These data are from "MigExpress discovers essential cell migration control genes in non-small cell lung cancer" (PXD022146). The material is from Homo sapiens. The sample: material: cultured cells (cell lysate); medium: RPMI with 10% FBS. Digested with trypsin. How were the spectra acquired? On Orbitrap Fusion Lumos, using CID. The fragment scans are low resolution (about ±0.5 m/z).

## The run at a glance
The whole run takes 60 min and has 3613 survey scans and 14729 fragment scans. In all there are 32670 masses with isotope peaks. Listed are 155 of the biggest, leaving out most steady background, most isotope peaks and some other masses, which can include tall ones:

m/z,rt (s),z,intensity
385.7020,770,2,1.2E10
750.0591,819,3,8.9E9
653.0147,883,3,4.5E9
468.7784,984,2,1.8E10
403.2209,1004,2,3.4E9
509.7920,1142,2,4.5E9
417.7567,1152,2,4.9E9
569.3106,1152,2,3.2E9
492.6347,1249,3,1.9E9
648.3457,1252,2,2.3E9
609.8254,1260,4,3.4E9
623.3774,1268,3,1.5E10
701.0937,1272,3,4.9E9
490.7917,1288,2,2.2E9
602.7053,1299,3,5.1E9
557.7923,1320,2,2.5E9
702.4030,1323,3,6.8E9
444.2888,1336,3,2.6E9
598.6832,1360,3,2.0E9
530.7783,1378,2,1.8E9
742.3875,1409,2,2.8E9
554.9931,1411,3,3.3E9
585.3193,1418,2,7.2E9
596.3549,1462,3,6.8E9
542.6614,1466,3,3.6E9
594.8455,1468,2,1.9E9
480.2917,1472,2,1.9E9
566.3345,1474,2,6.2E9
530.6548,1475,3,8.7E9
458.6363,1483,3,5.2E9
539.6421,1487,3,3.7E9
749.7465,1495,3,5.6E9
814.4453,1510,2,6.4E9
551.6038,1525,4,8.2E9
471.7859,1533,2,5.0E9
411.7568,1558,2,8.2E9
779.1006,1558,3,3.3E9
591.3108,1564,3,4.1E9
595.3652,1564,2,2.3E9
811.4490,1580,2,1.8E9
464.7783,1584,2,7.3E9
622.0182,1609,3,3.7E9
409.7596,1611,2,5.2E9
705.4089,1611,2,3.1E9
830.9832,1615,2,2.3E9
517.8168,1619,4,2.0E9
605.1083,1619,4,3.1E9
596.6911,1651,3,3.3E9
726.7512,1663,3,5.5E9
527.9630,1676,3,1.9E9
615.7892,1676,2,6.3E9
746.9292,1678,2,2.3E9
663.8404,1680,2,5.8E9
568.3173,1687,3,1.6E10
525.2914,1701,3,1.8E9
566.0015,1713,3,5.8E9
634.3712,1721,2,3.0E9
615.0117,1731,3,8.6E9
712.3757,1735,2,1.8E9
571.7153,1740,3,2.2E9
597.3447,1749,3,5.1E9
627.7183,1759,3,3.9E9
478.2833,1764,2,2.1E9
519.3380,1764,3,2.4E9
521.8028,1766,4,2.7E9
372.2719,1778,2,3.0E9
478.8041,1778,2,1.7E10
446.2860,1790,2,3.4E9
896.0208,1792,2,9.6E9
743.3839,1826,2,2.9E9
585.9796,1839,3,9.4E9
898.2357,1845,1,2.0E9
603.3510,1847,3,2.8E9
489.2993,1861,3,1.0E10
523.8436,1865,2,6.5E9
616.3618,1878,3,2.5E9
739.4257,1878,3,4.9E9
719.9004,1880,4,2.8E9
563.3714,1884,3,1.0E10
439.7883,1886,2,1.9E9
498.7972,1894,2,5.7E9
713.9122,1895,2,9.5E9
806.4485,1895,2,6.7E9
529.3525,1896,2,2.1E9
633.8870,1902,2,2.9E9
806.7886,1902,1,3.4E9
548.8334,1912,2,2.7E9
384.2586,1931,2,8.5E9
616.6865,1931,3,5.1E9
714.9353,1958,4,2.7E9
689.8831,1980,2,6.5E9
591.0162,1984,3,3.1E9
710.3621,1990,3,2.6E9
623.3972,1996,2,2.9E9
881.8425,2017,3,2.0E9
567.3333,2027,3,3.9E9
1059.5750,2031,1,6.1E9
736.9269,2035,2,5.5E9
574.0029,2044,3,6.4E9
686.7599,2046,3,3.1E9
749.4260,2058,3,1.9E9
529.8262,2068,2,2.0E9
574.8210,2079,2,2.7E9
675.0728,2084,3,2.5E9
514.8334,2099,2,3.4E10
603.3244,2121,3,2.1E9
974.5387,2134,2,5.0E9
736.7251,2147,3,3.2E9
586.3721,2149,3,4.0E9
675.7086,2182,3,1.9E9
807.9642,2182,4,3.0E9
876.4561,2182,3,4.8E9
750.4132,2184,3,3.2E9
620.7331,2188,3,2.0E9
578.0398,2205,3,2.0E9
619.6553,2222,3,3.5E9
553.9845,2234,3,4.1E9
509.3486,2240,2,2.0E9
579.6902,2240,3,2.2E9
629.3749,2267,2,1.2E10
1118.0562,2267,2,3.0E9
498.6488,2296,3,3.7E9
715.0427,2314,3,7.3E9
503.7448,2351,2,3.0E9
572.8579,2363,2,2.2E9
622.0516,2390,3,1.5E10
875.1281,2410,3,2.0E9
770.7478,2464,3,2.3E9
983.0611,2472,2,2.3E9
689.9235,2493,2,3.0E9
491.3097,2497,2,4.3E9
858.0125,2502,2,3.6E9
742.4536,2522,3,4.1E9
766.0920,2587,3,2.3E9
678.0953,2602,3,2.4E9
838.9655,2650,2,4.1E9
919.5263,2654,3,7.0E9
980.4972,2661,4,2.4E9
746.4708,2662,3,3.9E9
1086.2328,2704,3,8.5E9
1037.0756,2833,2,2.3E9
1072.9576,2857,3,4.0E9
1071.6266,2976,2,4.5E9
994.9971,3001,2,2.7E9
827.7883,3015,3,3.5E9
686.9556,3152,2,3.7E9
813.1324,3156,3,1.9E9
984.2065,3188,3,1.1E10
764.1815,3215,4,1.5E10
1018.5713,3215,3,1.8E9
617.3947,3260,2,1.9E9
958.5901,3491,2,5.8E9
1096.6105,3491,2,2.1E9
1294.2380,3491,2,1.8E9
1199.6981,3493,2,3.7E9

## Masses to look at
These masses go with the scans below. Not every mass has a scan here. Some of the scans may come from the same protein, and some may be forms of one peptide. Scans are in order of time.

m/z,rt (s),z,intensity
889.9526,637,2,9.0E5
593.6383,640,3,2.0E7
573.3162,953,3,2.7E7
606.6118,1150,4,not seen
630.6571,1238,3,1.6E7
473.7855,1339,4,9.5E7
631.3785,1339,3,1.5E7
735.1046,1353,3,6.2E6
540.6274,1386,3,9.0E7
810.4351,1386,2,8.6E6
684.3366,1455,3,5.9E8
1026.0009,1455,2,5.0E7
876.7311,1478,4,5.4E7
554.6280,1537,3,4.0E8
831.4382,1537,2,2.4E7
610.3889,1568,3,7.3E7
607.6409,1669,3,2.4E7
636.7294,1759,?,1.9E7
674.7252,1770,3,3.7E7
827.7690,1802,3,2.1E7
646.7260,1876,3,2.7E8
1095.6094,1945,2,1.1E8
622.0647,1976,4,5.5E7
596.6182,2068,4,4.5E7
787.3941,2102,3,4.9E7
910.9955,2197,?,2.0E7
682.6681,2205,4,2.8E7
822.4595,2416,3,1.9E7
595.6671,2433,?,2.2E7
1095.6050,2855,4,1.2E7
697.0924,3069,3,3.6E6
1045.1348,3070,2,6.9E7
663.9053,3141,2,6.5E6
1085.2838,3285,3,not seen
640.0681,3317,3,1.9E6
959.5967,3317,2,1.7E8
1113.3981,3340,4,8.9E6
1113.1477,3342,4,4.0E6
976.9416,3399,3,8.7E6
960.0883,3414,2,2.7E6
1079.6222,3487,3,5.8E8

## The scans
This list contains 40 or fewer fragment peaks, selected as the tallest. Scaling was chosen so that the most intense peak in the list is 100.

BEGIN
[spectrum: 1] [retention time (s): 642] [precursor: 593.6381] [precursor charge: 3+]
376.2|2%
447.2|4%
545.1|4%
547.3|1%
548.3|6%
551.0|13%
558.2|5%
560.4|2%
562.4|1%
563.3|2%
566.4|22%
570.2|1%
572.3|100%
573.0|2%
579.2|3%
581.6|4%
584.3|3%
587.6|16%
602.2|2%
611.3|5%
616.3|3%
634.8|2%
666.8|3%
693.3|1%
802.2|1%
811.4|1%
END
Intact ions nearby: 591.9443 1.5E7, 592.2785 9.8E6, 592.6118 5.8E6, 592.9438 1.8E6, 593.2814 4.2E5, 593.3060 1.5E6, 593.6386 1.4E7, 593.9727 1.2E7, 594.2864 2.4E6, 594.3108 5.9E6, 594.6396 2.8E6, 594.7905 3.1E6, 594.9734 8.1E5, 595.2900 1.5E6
Leading candidate: (tmt)-VNDAM(ox)NM(ox)GHTAK(tmt) (0.90)
Fragment assignments: y2 447.2 | y3 548.3 | b3 558.2 | b9++ 616.3 | b10++ 666.8 | y9-H2O++ 602.2 | precursor-H2O+++ 587.6

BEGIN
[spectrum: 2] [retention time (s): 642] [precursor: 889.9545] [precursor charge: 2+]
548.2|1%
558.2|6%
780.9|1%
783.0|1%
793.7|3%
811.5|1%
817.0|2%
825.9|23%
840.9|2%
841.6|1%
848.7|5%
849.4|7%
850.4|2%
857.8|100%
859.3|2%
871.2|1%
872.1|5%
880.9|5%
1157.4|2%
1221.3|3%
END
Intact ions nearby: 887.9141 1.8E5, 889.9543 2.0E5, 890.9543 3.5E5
Leading candidate: (tmt)-VNDAM(ox)NM(ox)GHTAK(tmt) (0.60)
Fragment assignments: y3 548.2 | y9 1221.3 | b3 558.2 | precursor-H2O++ 880.9

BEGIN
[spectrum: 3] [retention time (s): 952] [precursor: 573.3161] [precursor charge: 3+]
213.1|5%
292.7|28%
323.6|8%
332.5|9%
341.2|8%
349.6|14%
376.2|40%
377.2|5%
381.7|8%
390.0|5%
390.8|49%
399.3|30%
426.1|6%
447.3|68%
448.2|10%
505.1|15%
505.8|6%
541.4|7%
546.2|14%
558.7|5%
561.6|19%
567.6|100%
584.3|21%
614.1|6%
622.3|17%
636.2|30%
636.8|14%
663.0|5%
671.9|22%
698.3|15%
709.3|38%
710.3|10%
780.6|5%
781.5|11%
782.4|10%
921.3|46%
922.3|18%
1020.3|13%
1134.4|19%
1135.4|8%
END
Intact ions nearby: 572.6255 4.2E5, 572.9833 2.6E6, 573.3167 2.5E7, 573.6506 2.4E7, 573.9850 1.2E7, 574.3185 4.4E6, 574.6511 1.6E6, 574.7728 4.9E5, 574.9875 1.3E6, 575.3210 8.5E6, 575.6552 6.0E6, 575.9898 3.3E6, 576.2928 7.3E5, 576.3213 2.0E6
Leading candidate: (tmt)-STQYPDVNHAK(tmt) (0.99)
Fragment assignments: y1 376.2 | y2 447.3 | y3 584.3 | y3++ 292.7 | y4 698.3 | y4++ 349.6 | y5++ 399.3 | y7++ 505.1 | b3 546.2 | b4 709.3 | b6 921.3 | b7 1020.3 | b8 1134.4 | b9++ 636.2 | b10++ 671.9 | b8-H2O++ 558.7 | y1 M+1 377.2 | y2 M+1 448.2 | b4 M+1 710.3 | b6 M+1 922.3 | b8 M+1 1135.4

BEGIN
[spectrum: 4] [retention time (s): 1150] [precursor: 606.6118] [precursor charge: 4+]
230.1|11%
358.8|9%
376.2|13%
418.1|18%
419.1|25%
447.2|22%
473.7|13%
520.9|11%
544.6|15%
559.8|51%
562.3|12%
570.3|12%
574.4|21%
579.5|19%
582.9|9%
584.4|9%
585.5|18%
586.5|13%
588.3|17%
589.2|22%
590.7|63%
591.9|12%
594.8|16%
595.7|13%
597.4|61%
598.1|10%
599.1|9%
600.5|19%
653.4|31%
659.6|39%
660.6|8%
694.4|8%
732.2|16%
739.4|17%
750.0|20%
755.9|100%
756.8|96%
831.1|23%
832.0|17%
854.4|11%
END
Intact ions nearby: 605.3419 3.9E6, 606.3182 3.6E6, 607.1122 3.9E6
Leading candidate: (tmt)-K(tmt)TETQTTGAENK(tmt)AK(tmt) (0.90)
Fragment assignments: y1 376.2 | y2 447.2 | y7++ 588.3 | b6++ 574.4 | b8++ 653.4 | y12+++ or y7-H2O++ 579.5

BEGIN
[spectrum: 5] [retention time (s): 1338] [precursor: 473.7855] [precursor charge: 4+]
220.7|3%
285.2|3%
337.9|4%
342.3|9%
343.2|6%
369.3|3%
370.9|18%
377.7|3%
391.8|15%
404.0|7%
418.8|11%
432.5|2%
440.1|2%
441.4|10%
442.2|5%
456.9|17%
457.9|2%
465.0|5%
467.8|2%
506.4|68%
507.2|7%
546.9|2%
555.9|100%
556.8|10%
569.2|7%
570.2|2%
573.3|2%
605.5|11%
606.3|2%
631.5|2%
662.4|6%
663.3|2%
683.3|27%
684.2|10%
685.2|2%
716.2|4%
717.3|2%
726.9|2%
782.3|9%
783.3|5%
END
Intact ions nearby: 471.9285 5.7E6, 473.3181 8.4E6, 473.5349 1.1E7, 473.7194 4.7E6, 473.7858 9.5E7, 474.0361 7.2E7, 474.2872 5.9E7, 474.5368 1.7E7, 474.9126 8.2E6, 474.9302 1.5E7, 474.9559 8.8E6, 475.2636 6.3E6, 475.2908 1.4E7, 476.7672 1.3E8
Leading candidate: (tmt)-DIQVIVNVPPTIQAR (0.90)
Fragment assignments: y7 782.3 | y7++ 391.8 | y8++ 441.4 | b7++ 506.4 | b8++ 555.9 | b3-NH3 569.2 | b3-NH3 M+1 570.2 | y7 M+1 783.3

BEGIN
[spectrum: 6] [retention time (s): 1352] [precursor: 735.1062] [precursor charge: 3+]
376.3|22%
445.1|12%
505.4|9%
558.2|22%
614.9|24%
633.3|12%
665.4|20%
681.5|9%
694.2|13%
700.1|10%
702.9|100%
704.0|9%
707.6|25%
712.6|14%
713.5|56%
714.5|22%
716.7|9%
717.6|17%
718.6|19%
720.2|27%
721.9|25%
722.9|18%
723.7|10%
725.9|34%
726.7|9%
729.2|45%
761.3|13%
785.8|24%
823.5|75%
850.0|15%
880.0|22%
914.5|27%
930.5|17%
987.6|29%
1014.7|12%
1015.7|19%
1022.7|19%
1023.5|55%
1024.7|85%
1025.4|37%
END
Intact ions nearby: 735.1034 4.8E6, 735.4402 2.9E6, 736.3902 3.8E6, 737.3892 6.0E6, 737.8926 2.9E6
Leading candidate: (tmt)-NTLPSK(tmt)ETIQQEK(tmt) (0.99)
Fragment assignments: y1 376.3 | y2 505.4 | y3 633.3 | y4 761.3 | y10++ 823.5 | y11++ 880.0 | y12++ 930.5 | b2 445.1 | b3 558.2 | b7++ 614.9 | b8++ 665.4 | b9++ 721.9 | b10++ 785.8 | b11++ 850.0 | b12++ 914.5 | precursor-H2O+++ 729.2

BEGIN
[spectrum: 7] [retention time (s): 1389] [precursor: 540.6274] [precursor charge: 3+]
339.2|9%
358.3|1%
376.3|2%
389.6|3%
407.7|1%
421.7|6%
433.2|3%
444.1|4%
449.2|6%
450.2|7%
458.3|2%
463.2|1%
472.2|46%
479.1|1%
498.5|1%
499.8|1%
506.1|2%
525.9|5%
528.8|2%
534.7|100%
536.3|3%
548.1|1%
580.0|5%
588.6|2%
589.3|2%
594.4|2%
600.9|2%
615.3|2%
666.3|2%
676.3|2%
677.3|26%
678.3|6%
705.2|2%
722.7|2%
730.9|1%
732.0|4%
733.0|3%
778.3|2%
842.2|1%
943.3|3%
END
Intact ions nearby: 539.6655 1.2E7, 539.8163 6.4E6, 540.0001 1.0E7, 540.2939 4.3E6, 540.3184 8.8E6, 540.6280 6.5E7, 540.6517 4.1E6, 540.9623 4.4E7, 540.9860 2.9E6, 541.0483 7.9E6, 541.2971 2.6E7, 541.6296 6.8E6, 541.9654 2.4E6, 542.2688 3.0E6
Leading candidate: (tmt)-VDTC(cam)HTPFGK(tmt) (0.99)
Fragment assignments: y2 433.2 | y4 677.3 | y4++ 339.2 | y5++ 389.6 | y6++ 458.3 | b2 444.1 | b5++ 421.7 | b6 943.3 | b6++ 472.2 | b8++ 594.4 | y6-H2O++ 449.2 | precursor-H2O+++ 534.7 | y4 M+1 678.3

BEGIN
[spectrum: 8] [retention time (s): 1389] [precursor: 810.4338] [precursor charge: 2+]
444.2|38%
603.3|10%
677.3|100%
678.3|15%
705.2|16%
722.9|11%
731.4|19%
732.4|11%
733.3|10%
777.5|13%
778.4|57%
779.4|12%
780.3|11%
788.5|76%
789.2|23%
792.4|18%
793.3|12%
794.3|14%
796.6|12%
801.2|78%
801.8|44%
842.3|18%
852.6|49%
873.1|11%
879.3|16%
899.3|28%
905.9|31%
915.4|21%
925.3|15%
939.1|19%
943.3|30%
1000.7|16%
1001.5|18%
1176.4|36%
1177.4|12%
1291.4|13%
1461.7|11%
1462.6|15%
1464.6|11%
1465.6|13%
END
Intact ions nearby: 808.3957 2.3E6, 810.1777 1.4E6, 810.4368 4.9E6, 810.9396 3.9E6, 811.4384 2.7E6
The same neutral mass as scan 7, at another charge and at about the same time. Shared peaks include that scan's b2, b6 and y4.
Leading candidate: (tmt)-VDTC(cam)HTPFGK(tmt) (0.98)
Fragment assignments: y4 677.3 | y5 778.4 | y6 915.4 | y8 1176.4 | y9 1291.4 | b2 444.2 | b4 705.2 | b5 842.3 | b6 943.3 | b6-H2O 925.3 | precursor-H2O++ 801.2 | y4 M+1 678.3 | y5 M+1 779.4 | y8 M+1 1177.4

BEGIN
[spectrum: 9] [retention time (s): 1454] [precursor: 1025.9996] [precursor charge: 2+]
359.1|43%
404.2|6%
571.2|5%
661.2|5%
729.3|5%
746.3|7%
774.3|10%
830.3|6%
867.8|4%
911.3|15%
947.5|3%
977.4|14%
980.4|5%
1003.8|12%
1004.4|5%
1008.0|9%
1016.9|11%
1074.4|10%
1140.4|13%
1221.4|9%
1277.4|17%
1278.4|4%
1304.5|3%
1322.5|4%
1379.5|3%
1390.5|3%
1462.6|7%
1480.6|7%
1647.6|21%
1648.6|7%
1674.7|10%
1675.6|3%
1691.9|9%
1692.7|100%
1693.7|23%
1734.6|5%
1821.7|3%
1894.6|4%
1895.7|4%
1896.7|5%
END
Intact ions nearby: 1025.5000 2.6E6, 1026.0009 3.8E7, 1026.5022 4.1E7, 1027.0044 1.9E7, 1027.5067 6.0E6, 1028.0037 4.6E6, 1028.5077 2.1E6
Leading candidate: (tmt)-SSPC(cam)IHYFTGTPDPSR (0.99)
Fragment assignments: y3 359.1 | y5 571.2 | y7 729.3 | y8 830.3 | y9 977.4 | y10 1140.4 | y11 1277.4 | y12 1390.5 | y14 1647.6 | y15 1734.6 | y15++ 867.8 | b2 404.2 | b4 661.2 | b5 774.3 | b6 911.3 | b7 1074.4 | b8 1221.4 | b9 1322.5 | b10 1379.5 | b11 1480.6 | b13 1692.7 | b9-H2O 1304.5 | b11-H2O 1462.6 | b13-H2O 1674.7 | a5 746.3 | precursor-H2O++ 1016.9 | y11 M+1 1278.4 | y14 M+1 1648.6 | b13-H2O M+1 1675.6 | b13 M+1 1693.7

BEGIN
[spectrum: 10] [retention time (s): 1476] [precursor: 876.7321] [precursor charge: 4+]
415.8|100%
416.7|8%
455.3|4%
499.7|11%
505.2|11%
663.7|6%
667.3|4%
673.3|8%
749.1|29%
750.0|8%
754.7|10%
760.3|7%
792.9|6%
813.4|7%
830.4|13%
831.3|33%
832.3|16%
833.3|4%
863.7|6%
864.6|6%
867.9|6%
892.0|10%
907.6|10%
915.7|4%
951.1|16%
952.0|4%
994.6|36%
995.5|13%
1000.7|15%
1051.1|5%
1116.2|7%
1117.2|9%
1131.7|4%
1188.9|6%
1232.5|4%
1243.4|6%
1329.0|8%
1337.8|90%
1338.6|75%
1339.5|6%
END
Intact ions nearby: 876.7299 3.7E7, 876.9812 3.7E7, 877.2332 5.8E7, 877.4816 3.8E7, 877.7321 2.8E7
Leading candidate: (tmt)-FQPASAPAEDC(cam)ISSSTEPK(tmt)PDPK(tmt)K(tmt) (0.99)
Fragment assignments: y3 830.4 | y3++ 415.8 | y7++ 749.1 | y10++ 907.6 | y11++ 951.1 | y12++ 994.6 | y13++ 1051.1 | y14+++ 754.7 | y18+++ 892.0 | y22+++ 1000.7 | b2 505.2 | b4 673.3 | b5 760.3 | b6 831.3 | b10 1243.4 | b21++ 1337.8 | b21-NH3++ or b21-H2O++ 1329.0 | b6 M+1 832.3

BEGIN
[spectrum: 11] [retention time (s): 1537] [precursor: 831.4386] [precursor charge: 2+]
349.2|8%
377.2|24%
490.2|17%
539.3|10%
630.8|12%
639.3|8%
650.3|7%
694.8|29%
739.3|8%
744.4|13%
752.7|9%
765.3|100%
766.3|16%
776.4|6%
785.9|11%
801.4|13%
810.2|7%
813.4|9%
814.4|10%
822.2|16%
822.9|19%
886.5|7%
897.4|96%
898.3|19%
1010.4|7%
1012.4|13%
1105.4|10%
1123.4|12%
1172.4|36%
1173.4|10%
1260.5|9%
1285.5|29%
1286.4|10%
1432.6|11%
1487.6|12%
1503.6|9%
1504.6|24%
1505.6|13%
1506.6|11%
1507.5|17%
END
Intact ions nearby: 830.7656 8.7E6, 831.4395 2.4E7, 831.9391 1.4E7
Leading candidate: (tmt)-FIC(cam)DASSLHQVR (0.99)
Fragment assignments: y4 539.3 | y6 739.3 | y8 897.4 | y9 1012.4 | y10 1172.4 | y11 1285.5 | b1 377.2 | b2 490.2 | b3 650.3 | b4 765.3 | b7 1010.4 | b8 1123.4 | b9 1260.5 | b9++ 630.8 | b10++ 694.8 | b11 1487.6 | b11++ 744.4 | b8-H2O 1105.4 | a1 349.2 | precursor-H2O++ 822.2 | b4 M+1 766.3 | y8 M+1 898.3 | y10 M+1 1173.4 | y11 M+1 1286.4

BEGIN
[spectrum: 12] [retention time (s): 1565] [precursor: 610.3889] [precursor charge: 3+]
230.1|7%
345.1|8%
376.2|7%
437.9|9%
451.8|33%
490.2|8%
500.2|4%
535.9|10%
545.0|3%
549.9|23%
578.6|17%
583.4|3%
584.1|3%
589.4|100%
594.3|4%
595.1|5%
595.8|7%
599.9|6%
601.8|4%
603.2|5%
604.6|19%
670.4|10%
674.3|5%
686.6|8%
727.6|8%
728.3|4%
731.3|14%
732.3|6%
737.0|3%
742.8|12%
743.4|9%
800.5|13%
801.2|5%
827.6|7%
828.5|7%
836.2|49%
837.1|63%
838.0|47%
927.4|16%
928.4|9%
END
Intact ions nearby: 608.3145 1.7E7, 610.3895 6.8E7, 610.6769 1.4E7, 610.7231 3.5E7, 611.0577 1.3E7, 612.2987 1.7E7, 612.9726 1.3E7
Leading candidate: (tmt)-DLSK(tmt)PVGALNK(tmt) (0.99)
Fragment assignments: y1 376.2 | y2 490.2 | y3 603.2 | y4 674.3 | y5 731.3 | y7 927.4 | y9++ 686.6 | y10++ 742.8 | b1 345.1 | b4++ 451.8 | b5++ 500.2 | b6++ 549.9 | b7++ 578.6 | b9++ 670.4 | b10++ 727.6 | y5 M+1 732.3 | y7 M+1 928.4

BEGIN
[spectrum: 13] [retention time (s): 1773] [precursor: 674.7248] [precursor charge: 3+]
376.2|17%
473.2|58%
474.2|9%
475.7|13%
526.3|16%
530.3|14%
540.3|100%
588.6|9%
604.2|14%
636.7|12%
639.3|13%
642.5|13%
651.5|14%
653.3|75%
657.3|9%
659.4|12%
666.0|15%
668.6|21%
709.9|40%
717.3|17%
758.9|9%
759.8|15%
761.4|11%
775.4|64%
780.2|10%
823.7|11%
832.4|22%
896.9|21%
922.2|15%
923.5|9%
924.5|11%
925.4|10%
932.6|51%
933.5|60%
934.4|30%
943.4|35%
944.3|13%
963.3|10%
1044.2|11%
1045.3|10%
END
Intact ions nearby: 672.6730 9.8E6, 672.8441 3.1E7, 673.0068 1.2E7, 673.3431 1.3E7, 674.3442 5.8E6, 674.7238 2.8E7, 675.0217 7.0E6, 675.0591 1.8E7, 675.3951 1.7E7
Leading candidate: (tmt)-EFSK(tmt)EPELMPK(tmt) (0.99)
Fragment assignments: y1 376.2 | y2 473.2 | y3 604.2 | y4 717.3 | y6 943.4 | y9++ 758.9 | y10++ 832.4 | b4++ 475.7 | b5++ 540.3 | b6++ 588.6 | b7++ 653.3 | b8++ 709.9 | b9++ 775.4 | precursor-H2O+++ 668.6 | y2 M+1 474.2 | y6 M+1 944.3

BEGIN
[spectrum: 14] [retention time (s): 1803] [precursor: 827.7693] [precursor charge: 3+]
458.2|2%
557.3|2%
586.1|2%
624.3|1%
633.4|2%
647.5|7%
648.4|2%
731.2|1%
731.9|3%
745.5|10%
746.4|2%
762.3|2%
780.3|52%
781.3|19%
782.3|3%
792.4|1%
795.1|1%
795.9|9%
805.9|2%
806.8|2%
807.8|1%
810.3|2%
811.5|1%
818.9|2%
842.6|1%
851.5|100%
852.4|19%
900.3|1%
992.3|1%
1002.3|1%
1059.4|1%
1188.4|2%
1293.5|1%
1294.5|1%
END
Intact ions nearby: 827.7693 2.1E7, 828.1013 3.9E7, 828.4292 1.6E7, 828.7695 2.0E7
Leading candidate: (tmt)-AELVC(cam)LSGPHPVPDPPGPEGAR (0.90)
Fragment assignments: y8 780.3 | y12 1188.4 | b6++ 458.2 | b10++ 647.5 | b12++ 745.5 | b14++ 851.5 | y8 M+1 781.3

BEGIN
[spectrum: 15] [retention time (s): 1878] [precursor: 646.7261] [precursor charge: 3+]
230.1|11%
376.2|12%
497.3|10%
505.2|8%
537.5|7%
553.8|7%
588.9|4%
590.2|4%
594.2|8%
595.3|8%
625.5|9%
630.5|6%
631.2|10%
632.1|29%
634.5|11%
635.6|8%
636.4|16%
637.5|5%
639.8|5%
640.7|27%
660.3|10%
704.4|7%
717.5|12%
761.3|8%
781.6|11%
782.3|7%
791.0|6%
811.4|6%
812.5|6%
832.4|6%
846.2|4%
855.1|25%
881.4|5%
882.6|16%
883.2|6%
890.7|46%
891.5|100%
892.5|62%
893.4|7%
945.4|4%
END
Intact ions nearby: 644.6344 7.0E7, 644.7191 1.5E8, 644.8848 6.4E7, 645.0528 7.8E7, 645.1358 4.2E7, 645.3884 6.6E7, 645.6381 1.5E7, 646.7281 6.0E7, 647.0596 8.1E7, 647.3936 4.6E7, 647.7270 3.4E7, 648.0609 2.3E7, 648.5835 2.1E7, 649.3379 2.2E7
Leading candidate: (tmt)-STIETALK(tmt)MEK(tmt) (0.99)
Fragment assignments: y1 376.2 | y2 505.2 | y3 636.4 | y4++ 497.3 | y5++ 553.8 | y7++ 639.8 | y8++ 704.4 | y10++ 811.4 | b4 660.3 | b5 761.3 | b6 832.4 | b7 945.4 | b9++ 717.5 | b10++ 781.6 | precursor-H2O+++ 640.7 | y3 M+1 637.5

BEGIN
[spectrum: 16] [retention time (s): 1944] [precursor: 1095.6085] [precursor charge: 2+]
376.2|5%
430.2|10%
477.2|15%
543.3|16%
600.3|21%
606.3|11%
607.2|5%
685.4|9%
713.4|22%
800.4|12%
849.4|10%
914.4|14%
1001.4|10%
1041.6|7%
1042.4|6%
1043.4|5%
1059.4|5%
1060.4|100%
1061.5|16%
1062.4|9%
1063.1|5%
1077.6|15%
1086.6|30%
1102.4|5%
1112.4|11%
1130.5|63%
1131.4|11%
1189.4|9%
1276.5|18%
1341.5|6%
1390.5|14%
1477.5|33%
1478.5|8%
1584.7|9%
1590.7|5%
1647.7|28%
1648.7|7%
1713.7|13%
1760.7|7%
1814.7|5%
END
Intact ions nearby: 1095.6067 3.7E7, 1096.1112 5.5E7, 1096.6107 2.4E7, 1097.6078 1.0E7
Leading candidate: (tmt)-SLLGLSNSEPNGSVETK(tmt) (0.99)
Fragment assignments: y1 376.2 | y2 477.2 | y3 606.3 | y6 849.4 | y8 1060.4 | y9 1189.4 | y10 1276.5 | y11 1390.5 | y12 1477.5 | y13 1590.7 | y14 1647.7 | y15 1760.7 | b2 430.2 | b3 543.3 | b4 600.3 | b5 713.4 | b6 800.4 | b7 914.4 | b8 1001.4 | b9 1130.5 | b11 1341.5 | b14 1584.7 | b15 1713.7 | b16 1814.7 | b9-H2O 1112.4 | a5 685.4 | a9 1102.4 | precursor-H2O++ 1086.6 | y3 M+1 607.2 | y8 M+1 1061.5 | b9 M+1 1131.4 | y12 M+1 1478.5 | y14 M+1 1648.7

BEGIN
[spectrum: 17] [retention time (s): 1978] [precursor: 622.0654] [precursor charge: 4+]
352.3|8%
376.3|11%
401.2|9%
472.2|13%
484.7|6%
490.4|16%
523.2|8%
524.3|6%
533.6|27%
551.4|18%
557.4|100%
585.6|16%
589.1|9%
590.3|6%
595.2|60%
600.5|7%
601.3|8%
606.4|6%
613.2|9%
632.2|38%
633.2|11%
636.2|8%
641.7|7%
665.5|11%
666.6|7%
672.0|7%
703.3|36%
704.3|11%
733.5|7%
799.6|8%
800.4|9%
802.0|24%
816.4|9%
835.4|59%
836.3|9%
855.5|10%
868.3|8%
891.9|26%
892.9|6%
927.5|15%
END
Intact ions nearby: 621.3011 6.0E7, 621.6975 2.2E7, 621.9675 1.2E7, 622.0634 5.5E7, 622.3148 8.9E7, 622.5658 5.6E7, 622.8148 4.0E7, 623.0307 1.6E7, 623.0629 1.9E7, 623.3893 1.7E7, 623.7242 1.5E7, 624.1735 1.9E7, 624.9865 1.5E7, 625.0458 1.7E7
Leading candidate: (tmt)-IGTHNGTFHC(cam)DEALAC(cam)ALLR (0.90)
Fragment assignments: y3 401.2 | y4 472.2 | y5 632.2 | y6 703.3 | y6++ 352.3 | y7 816.4 | b12+++ 533.6 | b13++ 835.4 | b14++ 891.9 | b14+++ 595.2 | b15++ 927.5 | b13+++ or y10-H2O++ 557.4 | y5 M+1 633.2 | y6 M+1 704.3

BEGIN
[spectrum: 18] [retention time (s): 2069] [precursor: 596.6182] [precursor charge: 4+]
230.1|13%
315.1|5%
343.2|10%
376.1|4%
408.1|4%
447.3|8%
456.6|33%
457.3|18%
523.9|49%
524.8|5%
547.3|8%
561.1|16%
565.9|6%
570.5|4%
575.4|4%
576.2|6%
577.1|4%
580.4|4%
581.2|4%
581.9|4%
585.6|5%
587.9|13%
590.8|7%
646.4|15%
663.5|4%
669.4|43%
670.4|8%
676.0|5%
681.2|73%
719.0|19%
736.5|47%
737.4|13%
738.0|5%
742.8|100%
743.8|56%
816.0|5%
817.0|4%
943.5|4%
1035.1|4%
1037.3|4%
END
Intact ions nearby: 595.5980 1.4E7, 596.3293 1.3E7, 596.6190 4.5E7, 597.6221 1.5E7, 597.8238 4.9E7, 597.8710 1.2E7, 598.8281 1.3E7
Leading candidate: (tmt)-LPK(tmt)DFYDK(tmt)IEAK(tmt) (0.99)
Fragment assignments: y1 376.1 | y2 447.3 | y3 576.2 | y8++ 736.5 | y11+++ 681.2 | b1 343.2 | b4++ 456.6 | b7++ 669.4 | b10+++ 646.4 | a1 315.1 | y5++ or y9-H2O+++ 523.9

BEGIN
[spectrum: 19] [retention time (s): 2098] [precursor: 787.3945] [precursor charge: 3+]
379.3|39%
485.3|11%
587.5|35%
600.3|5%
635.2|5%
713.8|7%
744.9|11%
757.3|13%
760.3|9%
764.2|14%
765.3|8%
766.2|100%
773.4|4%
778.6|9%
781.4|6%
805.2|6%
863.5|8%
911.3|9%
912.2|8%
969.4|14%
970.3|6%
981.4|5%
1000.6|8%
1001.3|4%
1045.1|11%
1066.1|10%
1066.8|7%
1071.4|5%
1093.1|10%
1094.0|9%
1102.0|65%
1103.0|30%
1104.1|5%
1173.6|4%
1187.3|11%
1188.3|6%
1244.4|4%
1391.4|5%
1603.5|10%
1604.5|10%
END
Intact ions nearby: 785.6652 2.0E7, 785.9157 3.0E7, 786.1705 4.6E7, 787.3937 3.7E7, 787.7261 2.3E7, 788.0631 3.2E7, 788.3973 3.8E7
Leading candidate: (tmt)-MC(cam)NEFFEGFPDK(tmt)QPR (0.99)
Fragment assignments: y4 757.3 | y4++ 379.3 | y6 969.4 | y6++ 485.3 | y8 1173.6 | y8++ 587.5 | y12++ 863.5 | y14++ 1000.6 | b3 635.2 | b4 764.2 | b5 911.3 | b7 1187.3 | b8 1244.4 | b9 1391.4 | b10++ 744.9 | b11 1603.5 | b13++ 1045.1 | b14++ 1093.1 | precursor-H2O+++ 781.4 | b4 M+1 765.3 | y6 M+1 970.3 | b7 M+1 1188.3 | b11 M+1 1604.5

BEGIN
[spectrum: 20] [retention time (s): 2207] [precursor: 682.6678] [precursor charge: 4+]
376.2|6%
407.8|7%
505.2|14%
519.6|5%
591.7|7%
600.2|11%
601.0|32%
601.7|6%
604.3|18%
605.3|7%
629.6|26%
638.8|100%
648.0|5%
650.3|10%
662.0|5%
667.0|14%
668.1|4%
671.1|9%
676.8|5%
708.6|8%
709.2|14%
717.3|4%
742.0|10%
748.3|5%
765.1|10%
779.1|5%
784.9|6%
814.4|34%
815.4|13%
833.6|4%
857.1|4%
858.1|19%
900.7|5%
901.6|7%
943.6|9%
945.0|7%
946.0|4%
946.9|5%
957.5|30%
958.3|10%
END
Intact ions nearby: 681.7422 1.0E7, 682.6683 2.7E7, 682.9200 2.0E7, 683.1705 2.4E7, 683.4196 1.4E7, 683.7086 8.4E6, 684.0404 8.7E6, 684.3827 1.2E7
Leading candidate: (tmt)-LRNELQTDK(tmt)PFIPLVEK(tmt) (0.99)
Fragment assignments: y1 376.2 | y2 505.2 | y3 604.3 | y4 717.3 | y5 814.4 | y5++ 407.8 | y9++ 765.1 | b8++ 600.2 | b11+++ 601.0 | b12++ 957.5 | b12+++ 638.8 | b13+++ 671.1 | b15+++ 742.0 | y3 M+1 605.3 | y5 M+1 815.4

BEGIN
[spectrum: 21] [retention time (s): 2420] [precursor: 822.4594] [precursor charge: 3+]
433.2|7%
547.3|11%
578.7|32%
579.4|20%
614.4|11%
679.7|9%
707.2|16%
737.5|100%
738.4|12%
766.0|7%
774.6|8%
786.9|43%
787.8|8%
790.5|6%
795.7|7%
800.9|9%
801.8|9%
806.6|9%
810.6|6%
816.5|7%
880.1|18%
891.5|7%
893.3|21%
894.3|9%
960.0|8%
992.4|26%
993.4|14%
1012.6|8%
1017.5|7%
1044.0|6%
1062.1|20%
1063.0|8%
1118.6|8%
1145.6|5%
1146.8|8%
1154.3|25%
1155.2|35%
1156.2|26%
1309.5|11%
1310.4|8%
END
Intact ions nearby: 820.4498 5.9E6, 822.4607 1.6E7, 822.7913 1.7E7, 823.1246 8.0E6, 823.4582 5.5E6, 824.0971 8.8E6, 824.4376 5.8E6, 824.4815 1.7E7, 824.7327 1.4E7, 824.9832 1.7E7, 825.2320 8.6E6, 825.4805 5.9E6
Leading candidate: (tmt)-IVLEK(tmt)DAMDVWC(cam)NGK(tmt) (0.99)
Fragment assignments: y2 433.2 | y3 547.3 | y4 707.2 | y5 893.3 | y6 992.4 | y9 1309.5 | y11++ 891.5 | y13++ 1012.6 | y14++ 1062.1 | b6++ 578.7 | b7++ 614.4 | b8++ 679.7 | b9++ 737.5 | b10++ 786.9 | b11++ 880.1 | b12++ 960.0 | b13++ 1017.5 | precursor-H2O+++ 816.5 | y5 M+1 894.3 | y6 M+1 993.4 | y9 M+1 1310.4

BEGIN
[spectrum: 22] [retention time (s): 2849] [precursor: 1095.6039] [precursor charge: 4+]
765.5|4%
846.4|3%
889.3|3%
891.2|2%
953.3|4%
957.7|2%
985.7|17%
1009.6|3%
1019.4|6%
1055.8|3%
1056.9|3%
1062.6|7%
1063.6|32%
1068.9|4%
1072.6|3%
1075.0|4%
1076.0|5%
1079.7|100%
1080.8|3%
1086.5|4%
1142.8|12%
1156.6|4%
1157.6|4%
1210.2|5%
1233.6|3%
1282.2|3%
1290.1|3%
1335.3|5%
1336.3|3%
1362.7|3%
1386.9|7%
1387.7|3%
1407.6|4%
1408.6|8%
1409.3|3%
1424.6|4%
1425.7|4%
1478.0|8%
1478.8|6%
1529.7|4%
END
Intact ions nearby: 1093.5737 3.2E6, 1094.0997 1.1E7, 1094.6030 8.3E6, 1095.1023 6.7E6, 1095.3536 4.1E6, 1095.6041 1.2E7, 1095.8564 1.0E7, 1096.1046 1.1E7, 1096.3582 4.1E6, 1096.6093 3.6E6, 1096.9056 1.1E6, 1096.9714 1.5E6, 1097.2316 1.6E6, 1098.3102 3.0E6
Leading candidate: (tmt)-GM(ox)TSESDSIGLTPGEK(tmt)SELALSALGGC(cam)VFYLK(tmt)K(tmt) selected as M+1 (0.85)
Fragment assignments: y3 846.4 | y4 1009.6 | y5 1156.6 | y21++ 1478.0 | y21+++ 985.7 | y26+++ 1142.8 | b7 953.3 | b12 1424.6

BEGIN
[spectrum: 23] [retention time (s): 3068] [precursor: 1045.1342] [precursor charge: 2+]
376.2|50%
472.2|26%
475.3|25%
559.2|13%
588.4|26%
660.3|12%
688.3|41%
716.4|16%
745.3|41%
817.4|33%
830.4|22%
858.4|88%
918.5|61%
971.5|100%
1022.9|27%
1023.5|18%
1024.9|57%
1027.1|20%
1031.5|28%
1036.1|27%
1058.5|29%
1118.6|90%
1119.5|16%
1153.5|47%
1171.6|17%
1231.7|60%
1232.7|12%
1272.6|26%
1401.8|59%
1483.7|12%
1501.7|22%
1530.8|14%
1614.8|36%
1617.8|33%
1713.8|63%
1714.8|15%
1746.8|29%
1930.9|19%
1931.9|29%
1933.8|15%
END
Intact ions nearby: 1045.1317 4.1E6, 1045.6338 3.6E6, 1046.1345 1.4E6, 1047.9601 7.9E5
Leading candidate: (tmt)-IESEGLLSLTTQLVK(tmt) (0.99)
Fragment assignments: y1 376.2 | y2 475.3 | y3 588.4 | y4 716.4 | y5 817.4 | y6 918.5 | y7 1031.5 | y8 1118.6 | y9 1231.7 | y11 1401.8 | y12 1530.8 | y13 1617.8 | y14 1746.8 | b2 472.2 | b3 559.2 | b4 688.3 | b5 745.3 | b6 858.4 | b7 971.5 | b8 1058.5 | b9 1171.6 | b10 1272.6 | b12 1501.7 | b13 1614.8 | b14 1713.8 | b9-H2O 1153.5 | b12-H2O 1483.7 | a4 660.3 | a6 830.4 | precursor-H2O++ 1036.1 | y8 M+1 1119.5 | y9 M+1 1232.7 | b14 M+1 1714.8

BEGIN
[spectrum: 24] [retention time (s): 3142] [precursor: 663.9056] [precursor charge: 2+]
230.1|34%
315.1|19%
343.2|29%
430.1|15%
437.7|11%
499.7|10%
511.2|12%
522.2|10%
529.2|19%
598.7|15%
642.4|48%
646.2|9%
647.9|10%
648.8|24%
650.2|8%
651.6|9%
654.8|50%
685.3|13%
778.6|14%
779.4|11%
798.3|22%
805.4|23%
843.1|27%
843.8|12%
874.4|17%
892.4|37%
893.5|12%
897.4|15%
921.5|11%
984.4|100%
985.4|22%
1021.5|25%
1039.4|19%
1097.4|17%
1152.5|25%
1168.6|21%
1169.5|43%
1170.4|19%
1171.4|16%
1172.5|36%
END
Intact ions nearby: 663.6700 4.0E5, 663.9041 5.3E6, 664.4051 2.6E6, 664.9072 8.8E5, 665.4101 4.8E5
Leading candidate: (tmt)-ISVLYSFLR (0.99)
Fragment assignments: y4 522.2 | y5 685.3 | y6 798.3 | y7 897.4 | y8 984.4 | b2 430.1 | b3 529.2 | b4 642.4 | b5 805.4 | b6 892.4 | b7 1039.4 | b8 1152.5 | b3-H2O 511.2 | b6-H2O 874.4 | b7-H2O 1021.5 | a1 315.1 | b1 or y5++ 343.2 | precursor-H2O++ 654.8 | b6 M+1 893.5 | y8 M+1 985.4

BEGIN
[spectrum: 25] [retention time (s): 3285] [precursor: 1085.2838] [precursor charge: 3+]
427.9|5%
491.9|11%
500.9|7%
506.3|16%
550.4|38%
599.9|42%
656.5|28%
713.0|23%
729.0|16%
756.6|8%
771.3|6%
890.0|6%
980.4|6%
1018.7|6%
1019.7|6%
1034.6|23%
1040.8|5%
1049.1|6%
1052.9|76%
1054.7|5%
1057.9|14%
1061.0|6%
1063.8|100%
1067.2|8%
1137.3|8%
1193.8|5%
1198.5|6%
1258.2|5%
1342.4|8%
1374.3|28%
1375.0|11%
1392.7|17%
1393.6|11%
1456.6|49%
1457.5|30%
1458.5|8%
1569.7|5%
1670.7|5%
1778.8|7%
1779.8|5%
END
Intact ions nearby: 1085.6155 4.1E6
Leading candidate: (tmt)-YLPPATQVVLISATLPHEILEM(ox)TNK(tmt) selected as M+1 (0.70)
Fragment assignments: y6 980.4 | y10 1456.6 | y10++ 729.0 | y11 1569.7 | y12 1670.7 | y23++ 1374.3 | b2 506.3 | b5 771.3 | b7++ 500.9 | b8++ 550.4 | b9 1198.5 | b9++ 599.9 | b10++ 656.5 | b12++ 756.6 | b19++ 1137.3 | b20++ 1193.8 | b21++ 1258.2 | b15-H2O++ 890.0 | b11++ or y17-H2O+++ 713.0 | y10 M+1 1457.5

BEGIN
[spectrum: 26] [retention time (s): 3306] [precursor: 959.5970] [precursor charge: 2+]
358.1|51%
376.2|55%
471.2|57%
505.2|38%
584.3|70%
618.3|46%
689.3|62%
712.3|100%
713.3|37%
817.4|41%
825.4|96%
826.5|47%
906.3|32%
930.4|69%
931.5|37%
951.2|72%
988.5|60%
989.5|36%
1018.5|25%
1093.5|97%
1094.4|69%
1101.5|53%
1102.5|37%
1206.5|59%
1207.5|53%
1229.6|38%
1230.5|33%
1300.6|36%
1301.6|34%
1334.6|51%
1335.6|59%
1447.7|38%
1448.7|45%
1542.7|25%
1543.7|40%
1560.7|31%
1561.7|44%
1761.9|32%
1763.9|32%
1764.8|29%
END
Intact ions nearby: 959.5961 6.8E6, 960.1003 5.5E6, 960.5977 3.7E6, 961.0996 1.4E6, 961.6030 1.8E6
Leading candidate: (tmt)-QLLQLYLQALEK(tmt) (0.99)
Fragment assignments: y1 376.2 | y2 505.2 | y3 618.3 | y4 689.3 | y5 817.4 | y6 930.4 | y7 1093.5 | y8 1206.5 | y9 1334.6 | y10 1447.7 | y11 1560.7 | b1 358.1 | b2 471.2 | b3 584.3 | b4 712.3 | b5 825.4 | b6 988.5 | b7 1101.5 | b8 1229.6 | b9 1300.6 | b11 1542.7 | b4 M+1 713.3 | b5 M+1 826.5 | y6 M+1 931.5 | b6 M+1 989.5 | y7 M+1 1094.4 | b7 M+1 1102.5 | y8 M+1 1207.5 | b8 M+1 1230.5 | b9 M+1 1301.6

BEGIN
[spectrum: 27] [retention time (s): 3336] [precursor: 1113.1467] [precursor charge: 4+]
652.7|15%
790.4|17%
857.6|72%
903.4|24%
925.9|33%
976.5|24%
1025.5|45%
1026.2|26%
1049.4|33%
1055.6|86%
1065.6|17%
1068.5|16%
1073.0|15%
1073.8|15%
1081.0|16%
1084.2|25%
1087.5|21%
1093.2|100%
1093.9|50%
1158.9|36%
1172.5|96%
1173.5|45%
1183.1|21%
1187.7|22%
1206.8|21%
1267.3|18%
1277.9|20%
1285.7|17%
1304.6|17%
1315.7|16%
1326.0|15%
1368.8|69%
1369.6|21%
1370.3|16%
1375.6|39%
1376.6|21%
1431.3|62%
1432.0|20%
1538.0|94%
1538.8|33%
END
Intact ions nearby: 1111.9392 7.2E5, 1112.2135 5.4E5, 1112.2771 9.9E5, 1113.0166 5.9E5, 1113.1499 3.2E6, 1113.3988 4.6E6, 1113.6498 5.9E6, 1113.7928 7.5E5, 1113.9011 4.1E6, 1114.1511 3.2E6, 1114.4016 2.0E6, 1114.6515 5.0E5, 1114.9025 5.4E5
Leading candidate: (tmt)-LYIGNLSENAAPSDLESIFK(tmt)DAK(tmt)IPVSGPFLVK(tmt) (0.99)
Fragment assignments: y7 976.5 | y9 1172.5 | y10 1285.7 | y12++ 857.6 | y17++ 1267.3 | y19+++ 925.9 | y22++ 1538.0 | y22+++ 1025.5 | y23+++ 1049.4 | y24+++ 1073.0 | y27+++ 1183.1 | y30+++ 1277.9 | y31+++ 1315.7 | b5 790.4 | b6 903.4 | b10 1304.6 | b10++ 652.7 | b11 1375.6 | b21++ 1368.8 | b23+++ 1055.6 | b24+++ 1093.2 | b26+++ 1158.9 | b27+++ 1187.7 | b28+++ 1206.8 | b31+++ 1326.0 | y9 M+1 1173.5 | b11 M+1 1376.6

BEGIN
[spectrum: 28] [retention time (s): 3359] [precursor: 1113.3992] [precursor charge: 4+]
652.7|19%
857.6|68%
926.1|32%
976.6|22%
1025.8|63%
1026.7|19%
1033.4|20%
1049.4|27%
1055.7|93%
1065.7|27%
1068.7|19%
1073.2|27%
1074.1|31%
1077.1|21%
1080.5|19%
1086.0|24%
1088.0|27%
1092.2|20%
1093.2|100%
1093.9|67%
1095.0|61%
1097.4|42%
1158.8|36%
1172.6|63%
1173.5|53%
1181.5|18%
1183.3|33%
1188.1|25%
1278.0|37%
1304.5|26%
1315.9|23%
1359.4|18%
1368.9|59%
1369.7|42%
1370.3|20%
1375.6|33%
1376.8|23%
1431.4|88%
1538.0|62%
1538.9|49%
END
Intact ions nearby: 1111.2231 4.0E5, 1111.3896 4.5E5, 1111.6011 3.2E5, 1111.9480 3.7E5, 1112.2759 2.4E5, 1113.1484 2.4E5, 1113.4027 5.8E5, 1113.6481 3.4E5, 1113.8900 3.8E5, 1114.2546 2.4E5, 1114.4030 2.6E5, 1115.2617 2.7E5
Leading candidate: (tmt)-LYIGNLSENAAPSDLESIFK(tmt)DAK(tmt)IPVSGPFLVK(tmt) selected as M+1 (0.75)
Fragment assignments: y7 976.6 | y9 1172.6 | y12++ 857.6 | y19+++ 926.1 | y22++ 1538.0 | y22+++ 1025.8 | y23+++ 1049.4 | y24+++ 1073.2 | y27+++ 1183.3 | y30+++ 1278.0 | b10 1304.5 | b10++ 652.7 | b11 1375.6 | b21++ 1368.9 | b23+++ 1055.7 | b24+++ 1093.2 | b26+++ 1158.8 | y9 M+1 1173.5 | b11 M+1 1376.8

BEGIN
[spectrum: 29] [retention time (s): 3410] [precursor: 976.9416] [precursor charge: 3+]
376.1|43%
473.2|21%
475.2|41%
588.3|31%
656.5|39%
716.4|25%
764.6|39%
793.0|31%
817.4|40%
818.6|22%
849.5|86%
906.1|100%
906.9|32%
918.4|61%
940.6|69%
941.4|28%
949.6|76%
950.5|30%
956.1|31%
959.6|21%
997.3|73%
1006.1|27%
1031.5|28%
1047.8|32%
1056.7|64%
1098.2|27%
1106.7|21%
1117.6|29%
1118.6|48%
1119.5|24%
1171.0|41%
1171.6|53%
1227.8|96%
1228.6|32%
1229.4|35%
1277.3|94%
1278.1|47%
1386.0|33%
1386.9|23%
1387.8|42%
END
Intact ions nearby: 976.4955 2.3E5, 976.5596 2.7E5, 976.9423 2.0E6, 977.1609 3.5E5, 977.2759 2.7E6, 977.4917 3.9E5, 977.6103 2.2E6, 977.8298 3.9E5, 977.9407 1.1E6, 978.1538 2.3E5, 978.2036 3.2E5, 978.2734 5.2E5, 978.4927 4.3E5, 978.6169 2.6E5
Compared with scan 23, the neutral mass is about 839.55 Da heavier. The peaks in common include scan 23's y1, y2, y3, y4, y5, y6, y7 and y8.
Leading candidate: (tmt)-LQALGK(tmt)IESEGLLSLTTQLVK(tmt) (0.99)
Fragment assignments: y1 376.1 | y2 475.2 | y3 588.3 | y4 716.4 | y5 817.4 | y6 918.4 | y7 1031.5 | y8 1118.6 | y19++ 1229.4 | b8++ 656.5 | b10++ 764.6 | b11++ 793.0 | b12++ 849.5 | b13++ 906.1 | b14++ 949.6 | b15++ 1006.1 | b16++ 1056.7 | b18++ 1171.6 | b19++ 1227.8 | b20++ 1277.3 | b14-H2O++ 940.6 | b17-H2O++ 1098.2 | y5 M+1 818.6 | y8 M+1 1119.5

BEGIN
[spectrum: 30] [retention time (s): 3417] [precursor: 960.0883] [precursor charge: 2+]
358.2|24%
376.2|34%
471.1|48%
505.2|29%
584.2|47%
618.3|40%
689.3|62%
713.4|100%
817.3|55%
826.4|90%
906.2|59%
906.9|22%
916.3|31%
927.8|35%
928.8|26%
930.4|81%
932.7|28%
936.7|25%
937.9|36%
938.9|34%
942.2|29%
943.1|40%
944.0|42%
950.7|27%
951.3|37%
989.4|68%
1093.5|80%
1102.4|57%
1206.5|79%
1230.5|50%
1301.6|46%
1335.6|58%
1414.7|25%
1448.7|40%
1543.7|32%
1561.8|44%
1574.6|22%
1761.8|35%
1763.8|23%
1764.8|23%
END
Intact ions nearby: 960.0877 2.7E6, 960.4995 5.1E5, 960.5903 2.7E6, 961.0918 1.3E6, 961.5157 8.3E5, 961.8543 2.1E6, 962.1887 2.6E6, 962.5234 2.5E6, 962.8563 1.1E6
Compared with scan 26, the neutral mass is about 0.98 Da heavier. Recurring here: scan 26's y1, y2, y3, y4, y5, y6, y7 and y8.
Leading candidate: (tmt)-QLLQ(deam)LYLQALEK(tmt) (0.99)
Fragment assignments: y1 376.2 | y2 505.2 | y3 618.3 | y4 689.3 | y5 817.3 | y6 930.4 | y7 1093.5 | y8 1206.5 | y9 1335.6 | y10 1448.7 | y11 1561.8 | b2 471.1 | b3 584.2 | b4 713.4 | b5 826.4 | b6 989.4 | b7 1102.4 | b8 1230.5 | b9 1301.6 | b10 1414.7 | b11 1543.7 | b1 or y1-H2O 358.2 | precursor-H2O++ 950.7

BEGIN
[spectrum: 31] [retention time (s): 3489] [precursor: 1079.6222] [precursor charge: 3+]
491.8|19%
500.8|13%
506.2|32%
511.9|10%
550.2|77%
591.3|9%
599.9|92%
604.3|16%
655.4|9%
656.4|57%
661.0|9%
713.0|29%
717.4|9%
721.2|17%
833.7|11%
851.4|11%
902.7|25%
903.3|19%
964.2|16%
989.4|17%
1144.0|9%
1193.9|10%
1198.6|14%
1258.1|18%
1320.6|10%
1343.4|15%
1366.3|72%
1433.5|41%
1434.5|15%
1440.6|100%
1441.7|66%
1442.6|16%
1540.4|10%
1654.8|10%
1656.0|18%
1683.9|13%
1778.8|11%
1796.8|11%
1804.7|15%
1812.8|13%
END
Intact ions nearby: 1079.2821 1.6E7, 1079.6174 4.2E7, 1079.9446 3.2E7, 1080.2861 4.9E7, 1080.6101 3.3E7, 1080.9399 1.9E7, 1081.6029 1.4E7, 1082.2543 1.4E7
Leading candidate: (tmt)-YLPPATQVVLISATLPHEILEMTNK(tmt) (0.99)
Fragment assignments: y3 591.3 | y5 851.4 | y6 964.2 | y9 1343.4 | y10 1440.6 | y12 1654.8 | y14 1812.8 | y23++ 1366.3 | b2 506.2 | b7++ 500.8 | b8++ 550.2 | b9 1198.6 | b9++ 599.9 | b10++ 656.4 | b11++ 713.0 | b14 1683.9 | b15 1796.8 | b20++ 1193.9 | b21++ 1258.1 | b14-H2O++ 833.7 | b15-H2O 1778.8 | y10 M+1 1441.7

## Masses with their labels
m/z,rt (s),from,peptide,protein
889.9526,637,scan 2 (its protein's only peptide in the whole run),(tmt)-VNDAM(ox)NM(ox)GHTAK(tmt) (uncertain),"COQ9, if the peptide is right (rests on one peptide)"
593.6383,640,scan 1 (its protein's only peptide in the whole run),(tmt)-VNDAM(ox)NM(ox)GHTAK(tmt),COQ9 (rests on one peptide)
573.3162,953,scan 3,(tmt)-STQYPDVNHAK(tmt),MDH1
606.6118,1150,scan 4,(tmt)-K(tmt)TETQTTGAENK(tmt)AK(tmt),SLC4A1AP
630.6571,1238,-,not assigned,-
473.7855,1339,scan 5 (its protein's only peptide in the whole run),(tmt)-DIQVIVNVPPTIQAR,NCAM1 (rests on one peptide)
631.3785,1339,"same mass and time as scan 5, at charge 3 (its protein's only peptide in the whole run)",(tmt)-DIQVIVNVPPTIQAR,NCAM1 (rests on one peptide)
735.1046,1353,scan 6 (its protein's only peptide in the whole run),(tmt)-NTLPSK(tmt)ETIQQEK(tmt),TMSB15A (rests on one peptide)
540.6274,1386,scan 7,(tmt)-VDTC(cam)HTPFGK(tmt),MSH6
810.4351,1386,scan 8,(tmt)-VDTC(cam)HTPFGK(tmt),MSH6
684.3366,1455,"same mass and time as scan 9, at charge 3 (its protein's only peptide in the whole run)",(tmt)-SSPC(cam)IHYFTGTPDPSR,SCRN1 (rests on one peptide)
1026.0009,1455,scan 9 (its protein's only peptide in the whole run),(tmt)-SSPC(cam)IHYFTGTPDPSR,SCRN1 (rests on one peptide)
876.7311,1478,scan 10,(tmt)-FQPASAPAEDC(cam)ISSSTEPK(tmt)PDPK(tmt)K(tmt),CKAP5
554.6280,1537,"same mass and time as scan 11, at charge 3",(tmt)-FIC(cam)DASSLHQVR,TACO1
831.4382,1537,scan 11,(tmt)-FIC(cam)DASSLHQVR,TACO1
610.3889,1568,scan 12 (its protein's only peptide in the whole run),(tmt)-DLSK(tmt)PVGALNK(tmt),NSMAF (rests on one peptide)
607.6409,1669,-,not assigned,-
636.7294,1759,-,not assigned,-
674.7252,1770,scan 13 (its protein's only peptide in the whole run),(tmt)-EFSK(tmt)EPELMPK(tmt),INCENP (rests on one peptide)
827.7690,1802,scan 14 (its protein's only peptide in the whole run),(tmt)-AELVC(cam)LSGPHPVPDPPGPEGAR,OVCA2 (rests on one peptide)
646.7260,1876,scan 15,(tmt)-STIETALK(tmt)MEK(tmt),TACO1
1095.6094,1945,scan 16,(tmt)-SLLGLSNSEPNGSVETK(tmt),STRN3
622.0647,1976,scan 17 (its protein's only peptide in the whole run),(tmt)-IGTHNGTFHC(cam)DEALAC(cam)ALLR,MYG1 (rests on one peptide)
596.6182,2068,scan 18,(tmt)-LPK(tmt)DFYDK(tmt)IEAK(tmt),CKAP5
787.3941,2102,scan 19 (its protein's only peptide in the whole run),(tmt)-MC(cam)NEFFEGFPDK(tmt)QPR,S100A4 (rests on one peptide)
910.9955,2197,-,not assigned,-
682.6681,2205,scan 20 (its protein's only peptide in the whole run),(tmt)-LRNELQTDK(tmt)PFIPLVEK(tmt),ARMT1 (rests on one peptide)
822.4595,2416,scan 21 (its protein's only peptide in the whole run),(tmt)-IVLEK(tmt)DAMDVWC(cam)NGK(tmt),FAIM (rests on one peptide)
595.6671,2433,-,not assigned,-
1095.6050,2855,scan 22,(tmt)-GM(ox)TSESDSIGLTPGEK(tmt)SELALSALGGC(cam)VFYLK(tmt)K(tmt) selected as M+1,MSH6
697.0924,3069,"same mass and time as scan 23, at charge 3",(tmt)-IESEGLLSLTTQLVK(tmt),MRPS27
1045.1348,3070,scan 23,(tmt)-IESEGLLSLTTQLVK(tmt),MRPS27
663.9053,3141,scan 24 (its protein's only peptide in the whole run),(tmt)-ISVLYSFLR,DDX10 (rests on one peptide)
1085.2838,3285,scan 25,(tmt)-YLPPATQVVLISATLPHEILEM(ox)TNK(tmt) selected as M+1 (uncertain),"EIF4A3, if the peptide is right"
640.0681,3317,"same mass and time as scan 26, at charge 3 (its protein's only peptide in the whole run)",(tmt)-QLLQLYLQALEK(tmt),DFFA (rests on one peptide)
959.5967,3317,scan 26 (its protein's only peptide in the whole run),(tmt)-QLLQLYLQALEK(tmt),DFFA (rests on one peptide)
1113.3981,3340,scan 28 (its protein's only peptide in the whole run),(tmt)-LYIGNLSENAAPSDLESIFK(tmt)DAK(tmt)IPVSGPFLVK(tmt) selected as M+1 (uncertain),"IGF2BP3, if the peptide is right (rests on one peptide)"
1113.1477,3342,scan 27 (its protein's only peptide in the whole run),(tmt)-LYIGNLSENAAPSDLESIFK(tmt)DAK(tmt)IPVSGPFLVK(tmt),IGF2BP3 (rests on one peptide)
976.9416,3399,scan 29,(tmt)-LQALGK(tmt)IESEGLLSLTTQLVK(tmt),MRPS27
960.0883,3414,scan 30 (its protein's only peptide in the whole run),(tmt)-QLLQ(deam)LYLQALEK(tmt),DFFA (rests on one peptide)
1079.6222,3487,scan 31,(tmt)-YLPPATQVVLISATLPHEILEMTNK(tmt),EIF4A3

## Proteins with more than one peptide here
- Scans 7, 8 and 22: 2 peptides of DNA mismatch repair protein Msh6 (MSH6, P52701). These scans cover residues 661-693 and 762-771 of its 1360 residues.
- Scans 10 and 18: 2 peptides of Cytoskeleton-associated protein 5 (CKAP5, Q14008). These scans cover residues 280-291 and 1103-1126 of its 2032 residues.
- Scans 11 and 15: 2 peptides of Translational activator of cytochrome c oxidase 1 (TACO1, Q9BSH4). These scans cover residues 120-130 and 232-243 of its 297 residues.
- Scans 23 and 29: 2 peptides of Small ribosomal subunit protein mS27 (MRPS27, Q92552). These scans cover residues 341-361 of its 414 residues.